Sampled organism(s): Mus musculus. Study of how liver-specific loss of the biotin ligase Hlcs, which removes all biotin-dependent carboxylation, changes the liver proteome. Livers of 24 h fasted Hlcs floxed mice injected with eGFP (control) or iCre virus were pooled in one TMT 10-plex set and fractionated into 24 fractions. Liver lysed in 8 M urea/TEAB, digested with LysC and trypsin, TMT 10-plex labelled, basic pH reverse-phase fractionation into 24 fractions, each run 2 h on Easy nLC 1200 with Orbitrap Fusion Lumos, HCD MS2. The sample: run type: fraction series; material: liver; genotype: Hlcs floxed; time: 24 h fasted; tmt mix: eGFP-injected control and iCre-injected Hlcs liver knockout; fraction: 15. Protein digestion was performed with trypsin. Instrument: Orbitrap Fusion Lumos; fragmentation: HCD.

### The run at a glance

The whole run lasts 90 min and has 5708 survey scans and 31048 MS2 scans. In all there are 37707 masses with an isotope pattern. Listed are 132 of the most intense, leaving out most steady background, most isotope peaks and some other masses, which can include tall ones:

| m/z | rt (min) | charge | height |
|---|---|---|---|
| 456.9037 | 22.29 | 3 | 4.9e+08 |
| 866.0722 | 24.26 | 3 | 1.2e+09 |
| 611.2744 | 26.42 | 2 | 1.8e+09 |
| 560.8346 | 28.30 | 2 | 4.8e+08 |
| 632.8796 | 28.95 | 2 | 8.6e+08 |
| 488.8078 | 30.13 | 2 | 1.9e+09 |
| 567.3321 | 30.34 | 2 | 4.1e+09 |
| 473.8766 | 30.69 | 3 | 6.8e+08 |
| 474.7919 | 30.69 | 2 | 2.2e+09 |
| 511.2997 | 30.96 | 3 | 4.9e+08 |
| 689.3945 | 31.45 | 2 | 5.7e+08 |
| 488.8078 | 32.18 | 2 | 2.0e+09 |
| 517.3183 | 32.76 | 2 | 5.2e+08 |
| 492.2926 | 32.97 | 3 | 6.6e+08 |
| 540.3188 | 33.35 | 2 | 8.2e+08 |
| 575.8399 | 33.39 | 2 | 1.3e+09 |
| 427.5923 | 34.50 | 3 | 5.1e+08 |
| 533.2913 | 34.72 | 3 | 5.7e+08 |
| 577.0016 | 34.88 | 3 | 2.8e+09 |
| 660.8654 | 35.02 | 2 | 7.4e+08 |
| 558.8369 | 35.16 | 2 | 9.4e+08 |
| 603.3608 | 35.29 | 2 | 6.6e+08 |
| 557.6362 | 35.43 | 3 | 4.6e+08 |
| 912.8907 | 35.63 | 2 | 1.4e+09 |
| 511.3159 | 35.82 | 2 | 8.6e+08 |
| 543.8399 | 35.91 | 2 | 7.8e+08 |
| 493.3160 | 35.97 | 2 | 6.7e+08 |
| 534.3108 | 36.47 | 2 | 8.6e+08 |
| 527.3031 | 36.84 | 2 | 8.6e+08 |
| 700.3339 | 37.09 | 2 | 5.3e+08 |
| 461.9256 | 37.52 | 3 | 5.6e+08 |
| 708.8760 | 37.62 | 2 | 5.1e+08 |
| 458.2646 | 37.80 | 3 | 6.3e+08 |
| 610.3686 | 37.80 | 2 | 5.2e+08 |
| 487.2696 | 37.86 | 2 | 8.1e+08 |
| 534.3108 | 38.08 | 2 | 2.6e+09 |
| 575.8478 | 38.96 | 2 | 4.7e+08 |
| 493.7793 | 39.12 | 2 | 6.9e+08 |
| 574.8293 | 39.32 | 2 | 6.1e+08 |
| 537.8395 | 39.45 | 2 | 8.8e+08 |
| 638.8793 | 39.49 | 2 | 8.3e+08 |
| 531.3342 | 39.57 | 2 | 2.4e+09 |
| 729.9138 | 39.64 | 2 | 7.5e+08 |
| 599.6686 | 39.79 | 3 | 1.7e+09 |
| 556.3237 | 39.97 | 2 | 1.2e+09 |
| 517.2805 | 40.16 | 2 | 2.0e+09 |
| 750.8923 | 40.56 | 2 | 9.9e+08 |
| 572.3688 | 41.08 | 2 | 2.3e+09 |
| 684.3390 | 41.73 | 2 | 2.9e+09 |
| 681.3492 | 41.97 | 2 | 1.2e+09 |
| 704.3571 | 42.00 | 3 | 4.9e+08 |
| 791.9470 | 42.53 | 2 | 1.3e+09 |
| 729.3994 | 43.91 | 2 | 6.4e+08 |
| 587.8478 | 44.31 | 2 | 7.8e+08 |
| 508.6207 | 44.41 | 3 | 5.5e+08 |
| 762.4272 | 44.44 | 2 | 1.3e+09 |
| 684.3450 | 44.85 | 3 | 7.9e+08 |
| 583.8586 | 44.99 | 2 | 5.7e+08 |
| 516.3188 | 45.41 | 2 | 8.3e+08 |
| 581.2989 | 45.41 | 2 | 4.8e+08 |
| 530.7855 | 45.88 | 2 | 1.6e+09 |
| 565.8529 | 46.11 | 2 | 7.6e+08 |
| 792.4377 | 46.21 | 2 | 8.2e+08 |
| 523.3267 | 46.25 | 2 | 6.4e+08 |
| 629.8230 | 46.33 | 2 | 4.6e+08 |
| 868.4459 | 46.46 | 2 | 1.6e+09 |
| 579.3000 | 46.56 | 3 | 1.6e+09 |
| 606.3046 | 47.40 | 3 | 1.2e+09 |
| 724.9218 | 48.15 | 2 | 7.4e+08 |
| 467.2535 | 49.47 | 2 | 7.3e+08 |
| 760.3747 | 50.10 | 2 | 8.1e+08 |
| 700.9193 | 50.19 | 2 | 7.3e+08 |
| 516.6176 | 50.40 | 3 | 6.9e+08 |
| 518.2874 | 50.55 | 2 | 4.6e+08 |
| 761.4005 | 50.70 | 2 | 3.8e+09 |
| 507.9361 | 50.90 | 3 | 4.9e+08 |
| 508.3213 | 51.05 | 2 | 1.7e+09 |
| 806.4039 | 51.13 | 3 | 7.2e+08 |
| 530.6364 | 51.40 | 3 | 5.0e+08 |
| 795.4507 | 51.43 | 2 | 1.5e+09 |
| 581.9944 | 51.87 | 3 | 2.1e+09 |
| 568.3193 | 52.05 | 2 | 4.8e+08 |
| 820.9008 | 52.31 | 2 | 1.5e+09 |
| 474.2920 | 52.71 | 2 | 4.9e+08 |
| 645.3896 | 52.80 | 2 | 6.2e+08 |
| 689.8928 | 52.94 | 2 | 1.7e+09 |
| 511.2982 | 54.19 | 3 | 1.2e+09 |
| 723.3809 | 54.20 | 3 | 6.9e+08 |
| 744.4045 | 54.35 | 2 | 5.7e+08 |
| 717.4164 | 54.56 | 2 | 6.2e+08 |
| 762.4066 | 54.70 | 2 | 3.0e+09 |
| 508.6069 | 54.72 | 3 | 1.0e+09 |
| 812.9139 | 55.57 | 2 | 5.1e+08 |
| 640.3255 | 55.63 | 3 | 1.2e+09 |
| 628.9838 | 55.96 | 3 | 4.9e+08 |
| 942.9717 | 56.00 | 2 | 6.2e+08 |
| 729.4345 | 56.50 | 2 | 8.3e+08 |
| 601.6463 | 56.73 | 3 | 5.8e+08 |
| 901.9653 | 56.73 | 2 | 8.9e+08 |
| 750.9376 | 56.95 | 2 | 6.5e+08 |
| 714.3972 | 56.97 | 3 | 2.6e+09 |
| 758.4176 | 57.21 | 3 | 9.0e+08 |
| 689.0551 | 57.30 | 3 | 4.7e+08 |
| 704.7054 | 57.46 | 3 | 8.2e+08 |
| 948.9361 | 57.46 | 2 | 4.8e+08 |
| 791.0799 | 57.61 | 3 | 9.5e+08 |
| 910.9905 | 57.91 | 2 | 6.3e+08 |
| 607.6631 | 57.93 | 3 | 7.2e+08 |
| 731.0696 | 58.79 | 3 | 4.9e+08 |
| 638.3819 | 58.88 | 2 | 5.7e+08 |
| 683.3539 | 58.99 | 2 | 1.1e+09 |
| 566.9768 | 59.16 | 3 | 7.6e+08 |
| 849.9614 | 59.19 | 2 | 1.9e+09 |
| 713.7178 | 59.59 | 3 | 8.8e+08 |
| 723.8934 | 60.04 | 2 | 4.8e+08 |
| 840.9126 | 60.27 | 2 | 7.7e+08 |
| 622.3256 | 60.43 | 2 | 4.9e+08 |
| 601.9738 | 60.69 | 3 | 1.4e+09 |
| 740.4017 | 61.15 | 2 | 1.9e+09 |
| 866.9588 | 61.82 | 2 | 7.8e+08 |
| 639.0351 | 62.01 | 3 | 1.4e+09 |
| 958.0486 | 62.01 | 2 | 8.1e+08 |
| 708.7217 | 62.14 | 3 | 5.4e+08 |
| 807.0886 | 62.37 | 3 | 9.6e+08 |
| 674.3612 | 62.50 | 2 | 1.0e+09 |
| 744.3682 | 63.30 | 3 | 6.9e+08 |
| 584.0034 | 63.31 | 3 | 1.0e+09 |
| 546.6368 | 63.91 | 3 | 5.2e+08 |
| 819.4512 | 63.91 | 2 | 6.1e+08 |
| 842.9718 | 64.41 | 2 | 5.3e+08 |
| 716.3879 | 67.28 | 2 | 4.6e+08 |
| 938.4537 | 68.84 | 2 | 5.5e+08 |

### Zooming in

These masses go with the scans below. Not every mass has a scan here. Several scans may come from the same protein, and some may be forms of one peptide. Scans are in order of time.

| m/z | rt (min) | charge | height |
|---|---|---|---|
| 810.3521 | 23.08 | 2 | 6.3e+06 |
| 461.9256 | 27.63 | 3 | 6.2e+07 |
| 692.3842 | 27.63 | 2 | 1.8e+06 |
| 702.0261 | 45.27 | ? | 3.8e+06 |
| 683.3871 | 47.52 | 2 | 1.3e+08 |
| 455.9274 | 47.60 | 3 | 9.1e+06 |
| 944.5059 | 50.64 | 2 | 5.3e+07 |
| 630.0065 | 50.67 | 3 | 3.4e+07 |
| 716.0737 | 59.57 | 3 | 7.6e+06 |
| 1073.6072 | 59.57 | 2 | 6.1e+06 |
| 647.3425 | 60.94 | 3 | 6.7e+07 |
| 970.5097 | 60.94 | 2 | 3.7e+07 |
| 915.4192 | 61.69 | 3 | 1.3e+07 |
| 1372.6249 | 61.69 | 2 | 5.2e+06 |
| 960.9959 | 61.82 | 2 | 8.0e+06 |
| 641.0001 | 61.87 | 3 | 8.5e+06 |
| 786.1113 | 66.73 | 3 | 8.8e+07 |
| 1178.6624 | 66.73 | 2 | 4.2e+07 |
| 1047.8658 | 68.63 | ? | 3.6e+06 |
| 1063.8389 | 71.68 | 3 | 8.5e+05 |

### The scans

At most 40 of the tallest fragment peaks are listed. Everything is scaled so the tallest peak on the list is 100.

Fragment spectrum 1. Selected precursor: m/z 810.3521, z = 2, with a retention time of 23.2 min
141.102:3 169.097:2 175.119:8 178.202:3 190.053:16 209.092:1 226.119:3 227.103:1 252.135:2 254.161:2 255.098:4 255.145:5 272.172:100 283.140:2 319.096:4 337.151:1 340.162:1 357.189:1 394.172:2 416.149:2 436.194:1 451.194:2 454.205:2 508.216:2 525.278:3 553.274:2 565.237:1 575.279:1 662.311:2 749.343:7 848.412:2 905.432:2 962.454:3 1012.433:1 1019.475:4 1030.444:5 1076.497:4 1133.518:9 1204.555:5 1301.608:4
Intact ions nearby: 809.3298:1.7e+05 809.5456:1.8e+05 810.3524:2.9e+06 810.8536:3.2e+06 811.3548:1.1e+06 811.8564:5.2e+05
Annotated peaks:
ion	m/z
y2	272.172
b1	190.053
y13	1133.518
y1	175.119
y7	749.343
y14	1204.555
y2-NH3	255.145
y15	1301.608
b2	319.096
y12	1076.497
y11	1019.475
b2-CH4SO	255.098
y10	962.454
int(PAG)	226.119
int(PA-CO)	141.102
int(PA)	169.097
y6	662.311
y9	905.432
y2-H2O	254.161
int(PAGG)	283.140
b3	416.149
y8	848.412
int(PAGGG)	340.162
y5	575.279
int(EP)	227.103
int(EP-H2O)	209.092
Best match: (ac)-M(ox)EPAGGGGGVSSSTDPR, probability 99%
Source protein: F-box only protein 22 (Fbxo22, Q78JE5)

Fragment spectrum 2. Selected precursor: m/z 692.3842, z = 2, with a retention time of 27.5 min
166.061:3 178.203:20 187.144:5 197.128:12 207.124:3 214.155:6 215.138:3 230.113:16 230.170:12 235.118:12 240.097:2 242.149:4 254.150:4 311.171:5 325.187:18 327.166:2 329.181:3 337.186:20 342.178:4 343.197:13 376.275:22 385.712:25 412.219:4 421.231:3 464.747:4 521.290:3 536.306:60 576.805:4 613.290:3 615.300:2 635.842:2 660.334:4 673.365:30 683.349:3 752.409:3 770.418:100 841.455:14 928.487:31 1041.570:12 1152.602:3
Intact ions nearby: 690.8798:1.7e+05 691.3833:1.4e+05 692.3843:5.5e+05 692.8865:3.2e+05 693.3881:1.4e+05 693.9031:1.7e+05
Annotated peaks:
ion	m/z
y4	770.418
y2	536.306
y6	928.487
y3	673.365
y1	376.275
b3-H2O	325.187
int(TQ)	230.113
y5	841.455
b3	343.197
cleaved tag	230.170
b2-H2O	197.128
int(PH)	235.118
y7	1041.570
int(QL-CO)	214.155
int(QLS-H2O)	311.171
a2	187.144
y8-NH3++	576.805
y6++	464.747
int(QL)	242.149
b2	215.138
int(QLS)	329.181
int(PH-CO)	207.124
y7++	521.290
y5++	421.231
y4-H2O	752.409
y8-NH3	1152.602
y9++	635.842
Best match: ITQLSAPHC(cam)K(tmt), probability 99%
Source protein: 2-aminomuconic semialdehyde dehydrogenase (Aldh8a1, Q8BH00)

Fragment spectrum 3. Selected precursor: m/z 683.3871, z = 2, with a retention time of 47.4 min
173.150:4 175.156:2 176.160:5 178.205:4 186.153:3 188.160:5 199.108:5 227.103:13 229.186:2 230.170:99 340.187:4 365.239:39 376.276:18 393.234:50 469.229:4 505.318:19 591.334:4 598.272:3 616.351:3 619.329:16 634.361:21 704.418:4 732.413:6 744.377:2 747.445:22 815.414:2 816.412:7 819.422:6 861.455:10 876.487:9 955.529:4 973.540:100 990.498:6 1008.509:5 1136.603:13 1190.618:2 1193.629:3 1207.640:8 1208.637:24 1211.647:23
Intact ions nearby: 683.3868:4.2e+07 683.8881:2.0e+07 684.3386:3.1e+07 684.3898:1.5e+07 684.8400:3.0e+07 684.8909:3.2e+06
Annotated peaks:
ion	m/z
y6	973.540
cleaved tag	230.170
b1	393.234
a1	365.239
y4	747.445
y3	634.361
y2	505.318
y1	376.276
b3	619.329
int(PE)	227.103
b5	861.455
y5	876.487
b4	732.413
b6	990.498
int(PE-CO)	199.108
y6-H2O	955.529
a3	591.334
int(PEI)	340.187
int(PEIE)	469.229
a4	704.418
y3-H2O	616.351
int(PEIEE)	598.272
Best match: (tmt)-YPEIEEK(tmt), probability 99%
Source protein: Cytochrome P450 2E1 (Cyp2e1, Q05421)

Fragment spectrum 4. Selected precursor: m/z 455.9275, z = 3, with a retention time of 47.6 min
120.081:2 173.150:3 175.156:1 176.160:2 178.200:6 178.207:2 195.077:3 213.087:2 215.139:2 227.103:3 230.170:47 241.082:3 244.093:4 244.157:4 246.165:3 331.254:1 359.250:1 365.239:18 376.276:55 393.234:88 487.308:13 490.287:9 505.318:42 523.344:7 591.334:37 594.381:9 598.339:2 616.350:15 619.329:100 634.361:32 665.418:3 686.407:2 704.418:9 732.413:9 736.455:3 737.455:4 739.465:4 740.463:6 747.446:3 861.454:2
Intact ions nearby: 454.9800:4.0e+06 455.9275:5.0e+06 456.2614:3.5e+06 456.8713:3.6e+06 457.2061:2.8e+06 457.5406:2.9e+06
Same neutral mass as scan 3, at another charge and at about the same time. Shared peaks include scan 3's b1, b3, b4, b5, y1, y2, y3 and y4.
Annotated peaks:
ion	m/z
b3	619.329
b1	393.234
y1	376.276
cleaved tag	230.170
y2	505.318
a3	591.334
y3	634.361
a1	365.239
y3-H2O	616.350
y2-H2O	487.308
b4	732.413
b2	490.287
a4	704.418
y2-H2O++	244.157
int(PE)	227.103
y4	747.446
b5	861.454
y1-NH3	359.250
Best match: (tmt)-YPEIEEK(tmt), probability 99%
Source protein: Cytochrome P450 2E1 (Cyp2e1, Q05421)

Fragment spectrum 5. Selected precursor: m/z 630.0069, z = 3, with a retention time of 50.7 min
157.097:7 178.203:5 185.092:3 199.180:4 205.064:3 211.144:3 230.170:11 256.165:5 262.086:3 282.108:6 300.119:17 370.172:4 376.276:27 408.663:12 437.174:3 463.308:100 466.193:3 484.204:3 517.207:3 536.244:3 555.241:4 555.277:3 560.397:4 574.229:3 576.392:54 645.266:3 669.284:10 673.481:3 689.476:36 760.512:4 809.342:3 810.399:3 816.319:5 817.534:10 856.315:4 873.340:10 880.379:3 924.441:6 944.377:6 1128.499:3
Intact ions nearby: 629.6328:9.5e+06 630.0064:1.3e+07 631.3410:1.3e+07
Annotated peaks:
ion	m/z
y2	463.308
y3	576.392
y4	689.476
y1	376.276
int(PSD)	300.119
cleaved tag	230.170
y6	817.534
b2	157.097
int(PSD-H2O)	282.108
b10	924.441
b3	256.165
y5	760.512
int(PSDPSA)	555.241
int(PSAN)	370.172
int(NM(ox))	262.086
int(M(ox)G)	205.064
b12	1128.499
b6	555.277
int(PSANM(ox))	517.207
b9	810.399
int(PS)	185.092
int(PSANM(ox)G)	574.229
int(PSDPS)	484.204
Best match: VGVPSDPSANM(ox)GALISK(tmt), probability 99%
Source protein: 2-aminomuconic semialdehyde dehydrogenase (Aldh8a1, Q8BH00)

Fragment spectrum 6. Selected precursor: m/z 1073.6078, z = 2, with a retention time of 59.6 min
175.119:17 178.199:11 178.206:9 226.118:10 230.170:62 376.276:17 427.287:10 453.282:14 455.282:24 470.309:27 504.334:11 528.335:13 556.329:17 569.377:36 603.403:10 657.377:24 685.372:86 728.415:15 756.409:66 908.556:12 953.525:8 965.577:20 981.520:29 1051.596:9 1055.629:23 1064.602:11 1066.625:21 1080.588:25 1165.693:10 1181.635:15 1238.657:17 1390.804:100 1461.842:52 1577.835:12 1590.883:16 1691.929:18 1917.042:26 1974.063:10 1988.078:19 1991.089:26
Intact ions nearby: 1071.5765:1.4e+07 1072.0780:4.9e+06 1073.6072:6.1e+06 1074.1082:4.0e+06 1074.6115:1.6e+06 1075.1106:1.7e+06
Annotated peaks:
ion	m/z
y13	1390.804
b4	685.372
b5	756.409
cleaved tag	230.170
y14	1461.842
y5	569.377
b7	981.520
y4	470.309
b8	1080.588
a4	657.377
b2	455.282
y10	1066.625
y9	965.577
y16	1691.929
y1	175.119
b10	1238.657
b3	556.329
y15	1590.883
b9	1181.635
a5	728.415
y4-NH3	453.282
a3	528.335
y8	908.556
b13	1577.835
precursor-H2O++	1064.602
y11	1165.693
a2	427.287
int(PQ)	226.118
a7	953.525
Best match: (tmt)-PQTEAPQVTGPIEVPVVR, probability 99%
Source protein: Cysteine-rich protein 2 (Crip2, Q9DCT8)

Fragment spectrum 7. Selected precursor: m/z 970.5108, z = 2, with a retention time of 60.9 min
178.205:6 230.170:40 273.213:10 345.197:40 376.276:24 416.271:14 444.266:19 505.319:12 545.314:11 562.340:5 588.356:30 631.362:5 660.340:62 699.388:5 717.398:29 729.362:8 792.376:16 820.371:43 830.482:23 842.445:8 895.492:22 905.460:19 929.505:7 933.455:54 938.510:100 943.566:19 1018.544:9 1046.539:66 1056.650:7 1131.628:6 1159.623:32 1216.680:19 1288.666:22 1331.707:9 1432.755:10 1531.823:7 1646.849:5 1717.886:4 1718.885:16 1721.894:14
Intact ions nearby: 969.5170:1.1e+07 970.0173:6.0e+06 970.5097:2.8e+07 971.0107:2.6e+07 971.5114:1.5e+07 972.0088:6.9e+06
Annotated peaks:
ion	m/z
precursor-CH4SO++	938.510
b7	1046.539
b4	660.340
b6	933.455
b5	820.371
cleaved tag	230.170
b1	345.197
b8	1159.623
y3-CH4SO	588.356
y4-CH4SO	717.398
y1	376.276
y5-CH4SO	830.482
b9	1288.666
y6-CH4SO	943.566
b2	444.266
y8-CH4SO	1216.680
a6	905.460
a5	792.376
a2	416.271
y2	505.319
b3	545.314
y10-CH4SO	1432.755
y9-CH4SO	1331.707
a7	1018.544
y11-CH4SO	1531.823
y7-CH4SO	1056.650
a8	1131.628
Best match: (tmt)-DVTDC(cam)LLIEM(ox)EK(tmt), probability 99%
Source protein: Cytochrome P450 2E1 (Cyp2e1, Q05421)

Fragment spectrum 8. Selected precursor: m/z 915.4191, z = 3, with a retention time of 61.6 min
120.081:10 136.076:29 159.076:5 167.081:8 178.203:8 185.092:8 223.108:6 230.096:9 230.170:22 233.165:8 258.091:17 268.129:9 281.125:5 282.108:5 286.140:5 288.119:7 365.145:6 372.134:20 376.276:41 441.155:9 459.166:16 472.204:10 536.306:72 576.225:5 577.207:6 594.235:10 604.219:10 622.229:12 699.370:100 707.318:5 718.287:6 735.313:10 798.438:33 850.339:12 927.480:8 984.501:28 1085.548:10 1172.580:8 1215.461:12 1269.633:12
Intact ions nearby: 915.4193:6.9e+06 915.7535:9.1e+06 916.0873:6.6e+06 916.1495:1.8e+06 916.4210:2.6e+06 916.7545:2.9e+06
Annotated peaks:
ion	m/z
y3	699.370
y2	536.306
y1	376.276
y4	798.438
Imm-Y	136.076
y6	984.501
cleaved tag	230.170
int(PC(cam)N)	372.134
int(PC(cam))	258.091
int(PC(cam)NS)	459.166
y9	1269.633
int(PC(cam)NSY)	622.229
int(PSTGE)	472.204
y7	1085.548
Imm-F	120.081
int(PC(cam)NSYI)	735.313
int(PC(cam)-CO)	230.096
int(PST-H2O)	268.129
y5	927.480
a2	233.165
y8	1172.580
int(PS)	185.092
int(PS-H2O)	167.081
int(TGE)	288.119
int(NSY)	365.145
int(PST)	286.140
int(TG)	159.076
Best match: FLPC(cam)NSYIDSYDPSTGEVYC(cam)K(tmt), probability 90%
Source protein: 2-aminomuconic semialdehyde dehydrogenase (Aldh8a1, Q8BH00)

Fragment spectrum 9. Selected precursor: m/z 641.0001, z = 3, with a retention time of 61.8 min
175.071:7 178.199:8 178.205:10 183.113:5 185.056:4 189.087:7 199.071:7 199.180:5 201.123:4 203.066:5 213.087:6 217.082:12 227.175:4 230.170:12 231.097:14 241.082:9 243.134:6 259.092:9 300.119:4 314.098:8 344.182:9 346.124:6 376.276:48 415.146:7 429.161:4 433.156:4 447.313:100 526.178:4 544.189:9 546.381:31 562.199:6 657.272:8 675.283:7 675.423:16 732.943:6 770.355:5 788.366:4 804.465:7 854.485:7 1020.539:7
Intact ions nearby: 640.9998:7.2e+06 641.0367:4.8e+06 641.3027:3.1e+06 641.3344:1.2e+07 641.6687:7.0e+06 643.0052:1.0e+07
Annotated peaks:
ion	m/z
y2	447.313
y1	376.276
y3	546.381
y4	675.423
int(ET)	231.097
cleaved tag	230.170
int(SE)	217.082
int(EE-H2O)	241.082
int(EE)	259.092
int(TEL)	344.182
b5-H2O	544.189
b3-H2O	314.098
b6-H2O	657.272
y5	804.465
y7	1020.539
b6	675.283
int(SE-CO)	189.087
int(SE-H2O)	199.071
a2	175.071
b4-H2O	415.146
int(EL)	243.134
b5	562.199
int(SEE)	346.124
int(ET-H2O)	213.087
int(LS-H2O)	183.113
b7-H2O	770.355
int(LL-CO)	199.180
b2	203.066
int(LL)	227.175
b7	788.366
b4	433.156
b2-H2O	185.056
int(LS)	201.123
Best match: DSETELLLSEEEVAK(tmt), probability 99%
Source protein: Phosphopantothenate--cysteine ligase (Ppcs, Q8VDG5)

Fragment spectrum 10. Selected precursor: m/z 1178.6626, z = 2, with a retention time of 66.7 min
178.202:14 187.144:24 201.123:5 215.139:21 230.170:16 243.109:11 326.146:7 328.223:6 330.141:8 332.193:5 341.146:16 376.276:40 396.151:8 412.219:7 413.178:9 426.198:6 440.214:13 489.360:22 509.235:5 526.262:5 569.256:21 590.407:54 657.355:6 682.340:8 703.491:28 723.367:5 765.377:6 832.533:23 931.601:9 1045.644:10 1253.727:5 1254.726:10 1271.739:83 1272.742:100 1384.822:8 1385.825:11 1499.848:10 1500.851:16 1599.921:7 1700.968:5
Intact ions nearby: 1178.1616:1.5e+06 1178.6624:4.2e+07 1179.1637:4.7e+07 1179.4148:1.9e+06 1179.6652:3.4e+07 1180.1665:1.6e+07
Annotated peaks:
ion	m/z
y9 iso1	1272.742
y9	1271.739
y3	590.407
y1	376.276
y4	703.491
a2	187.144
y5	832.533
y2	489.360
b2	215.139
int(PENVE)	569.256
int(PEN)	341.146
y11 iso1	1500.851
cleaved tag	230.170
int(PENV)	440.214
int(NQ)	243.109
y10 iso1	1385.825
y11	1499.848
y7	1045.644
y6	931.601
int(PENVEI)	682.340
y10	1384.822
int(SNQ)	330.141
b3	328.223
b6	657.355
int(LS)	201.123
y9-H2O	1253.727
Best match: TILSNQTVDIPENVEITLK(tmt), probability 99%
Source protein: Large ribosomal subunit protein uL6 (Rpl9, P51410)

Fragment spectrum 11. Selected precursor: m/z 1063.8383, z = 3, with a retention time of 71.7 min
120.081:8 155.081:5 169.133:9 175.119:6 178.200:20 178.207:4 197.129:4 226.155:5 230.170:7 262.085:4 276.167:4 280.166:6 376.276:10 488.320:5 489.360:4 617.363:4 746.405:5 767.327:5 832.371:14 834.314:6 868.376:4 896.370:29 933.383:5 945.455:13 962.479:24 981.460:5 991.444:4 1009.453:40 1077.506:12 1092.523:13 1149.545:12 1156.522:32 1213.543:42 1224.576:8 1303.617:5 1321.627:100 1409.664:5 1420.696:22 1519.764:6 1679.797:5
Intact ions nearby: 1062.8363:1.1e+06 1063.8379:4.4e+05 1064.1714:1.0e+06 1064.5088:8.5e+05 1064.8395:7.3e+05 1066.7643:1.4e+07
Annotated peaks:
ion	m/z
y11	1321.627
b8	1213.543
b6	1009.453
b7	1156.522
b5	896.370
y8	962.479
y12	1420.696
b5-CH4SO	832.371
b7-CH4SO	1092.523
y8-NH3	945.455
b8-CH4SO	1149.545
y9	1077.506
int(PV-CO)	169.133
Imm-F	120.081
y10	1224.576
cleaved tag	230.170
y1	175.119
y13	1519.764
y6	746.405
int(GP)	155.081
y14	1679.797
a6	981.460
b4	767.327
y4	488.320
y11-H2O	1303.617
b10	1409.664
y5	617.363
a5	868.376
b6-H2O	991.444
y2	276.167
int(TC(cam))	262.085
int(PV)	197.129
Best match: (tmt)-C(cam)M(ox)TEEIFGPVTC(cam)VVPFDSEEEVITR, probability 99%
Source protein: 2-aminomuconic semialdehyde dehydrogenase (Aldh8a1, Q8BH00)

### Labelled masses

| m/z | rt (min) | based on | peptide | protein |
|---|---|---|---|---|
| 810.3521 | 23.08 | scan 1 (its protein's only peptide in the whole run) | (ac)-M(ox)EPAGGGGGVSSSTDPR | Fbxo22 (rests on one peptide) |
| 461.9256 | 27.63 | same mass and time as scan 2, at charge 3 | ITQLSAPHC(cam)K(tmt) | Aldh8a1 |
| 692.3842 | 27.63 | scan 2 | ITQLSAPHC(cam)K(tmt) | Aldh8a1 |
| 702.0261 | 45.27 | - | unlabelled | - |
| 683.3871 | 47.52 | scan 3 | (tmt)-YPEIEEK(tmt) | Cyp2e1 |
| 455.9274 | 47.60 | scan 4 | (tmt)-YPEIEEK(tmt) | Cyp2e1 |
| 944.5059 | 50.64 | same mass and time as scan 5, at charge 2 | VGVPSDPSANM(ox)GALISK(tmt) | Aldh8a1 |
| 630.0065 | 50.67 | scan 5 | VGVPSDPSANM(ox)GALISK(tmt) | Aldh8a1 |
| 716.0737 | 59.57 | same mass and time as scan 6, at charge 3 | (tmt)-PQTEAPQVTGPIEVPVVR | Crip2 |
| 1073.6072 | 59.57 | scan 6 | (tmt)-PQTEAPQVTGPIEVPVVR | Crip2 |
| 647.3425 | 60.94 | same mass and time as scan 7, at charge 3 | (tmt)-DVTDC(cam)LLIEM(ox)EK(tmt) | Cyp2e1 |
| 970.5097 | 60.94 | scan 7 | (tmt)-DVTDC(cam)LLIEM(ox)EK(tmt) | Cyp2e1 |
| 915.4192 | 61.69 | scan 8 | FLPC(cam)NSYIDSYDPSTGEVYC(cam)K(tmt) | Aldh8a1 |
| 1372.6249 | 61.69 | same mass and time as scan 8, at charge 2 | FLPC(cam)NSYIDSYDPSTGEVYC(cam)K(tmt) | Aldh8a1 |
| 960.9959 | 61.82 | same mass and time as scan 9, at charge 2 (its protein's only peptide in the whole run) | DSETELLLSEEEVAK(tmt) | Ppcs (rests on one peptide) |
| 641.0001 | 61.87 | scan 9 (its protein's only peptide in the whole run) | DSETELLLSEEEVAK(tmt) | Ppcs (rests on one peptide) |
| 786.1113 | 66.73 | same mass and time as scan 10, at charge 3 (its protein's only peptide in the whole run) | TILSNQTVDIPENVEITLK(tmt) | Rpl9 (rests on one peptide) |
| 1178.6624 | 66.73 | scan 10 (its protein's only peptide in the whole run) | TILSNQTVDIPENVEITLK(tmt) | Rpl9 (rests on one peptide) |
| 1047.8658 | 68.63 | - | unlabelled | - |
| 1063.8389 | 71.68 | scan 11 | (tmt)-C(cam)M(ox)TEEIFGPVTC(cam)VVPFDSEEEVITR | Aldh8a1 |

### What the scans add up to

- Scans 2, 5, 8 and 11: 4 peptides of 2-aminomuconic semialdehyde dehydrogenase (Aldh8a1, Q8BH00). These scans cover residues 18-38, 239-248, 316-332 and 387-411 of its 487 residues.
- Scans 3, 4 and 7: 2 peptides of Cytochrome P450 2E1 (Cyp2e1, Q05421). These scans cover residues 264-275 and 318-324 of its 493 residues.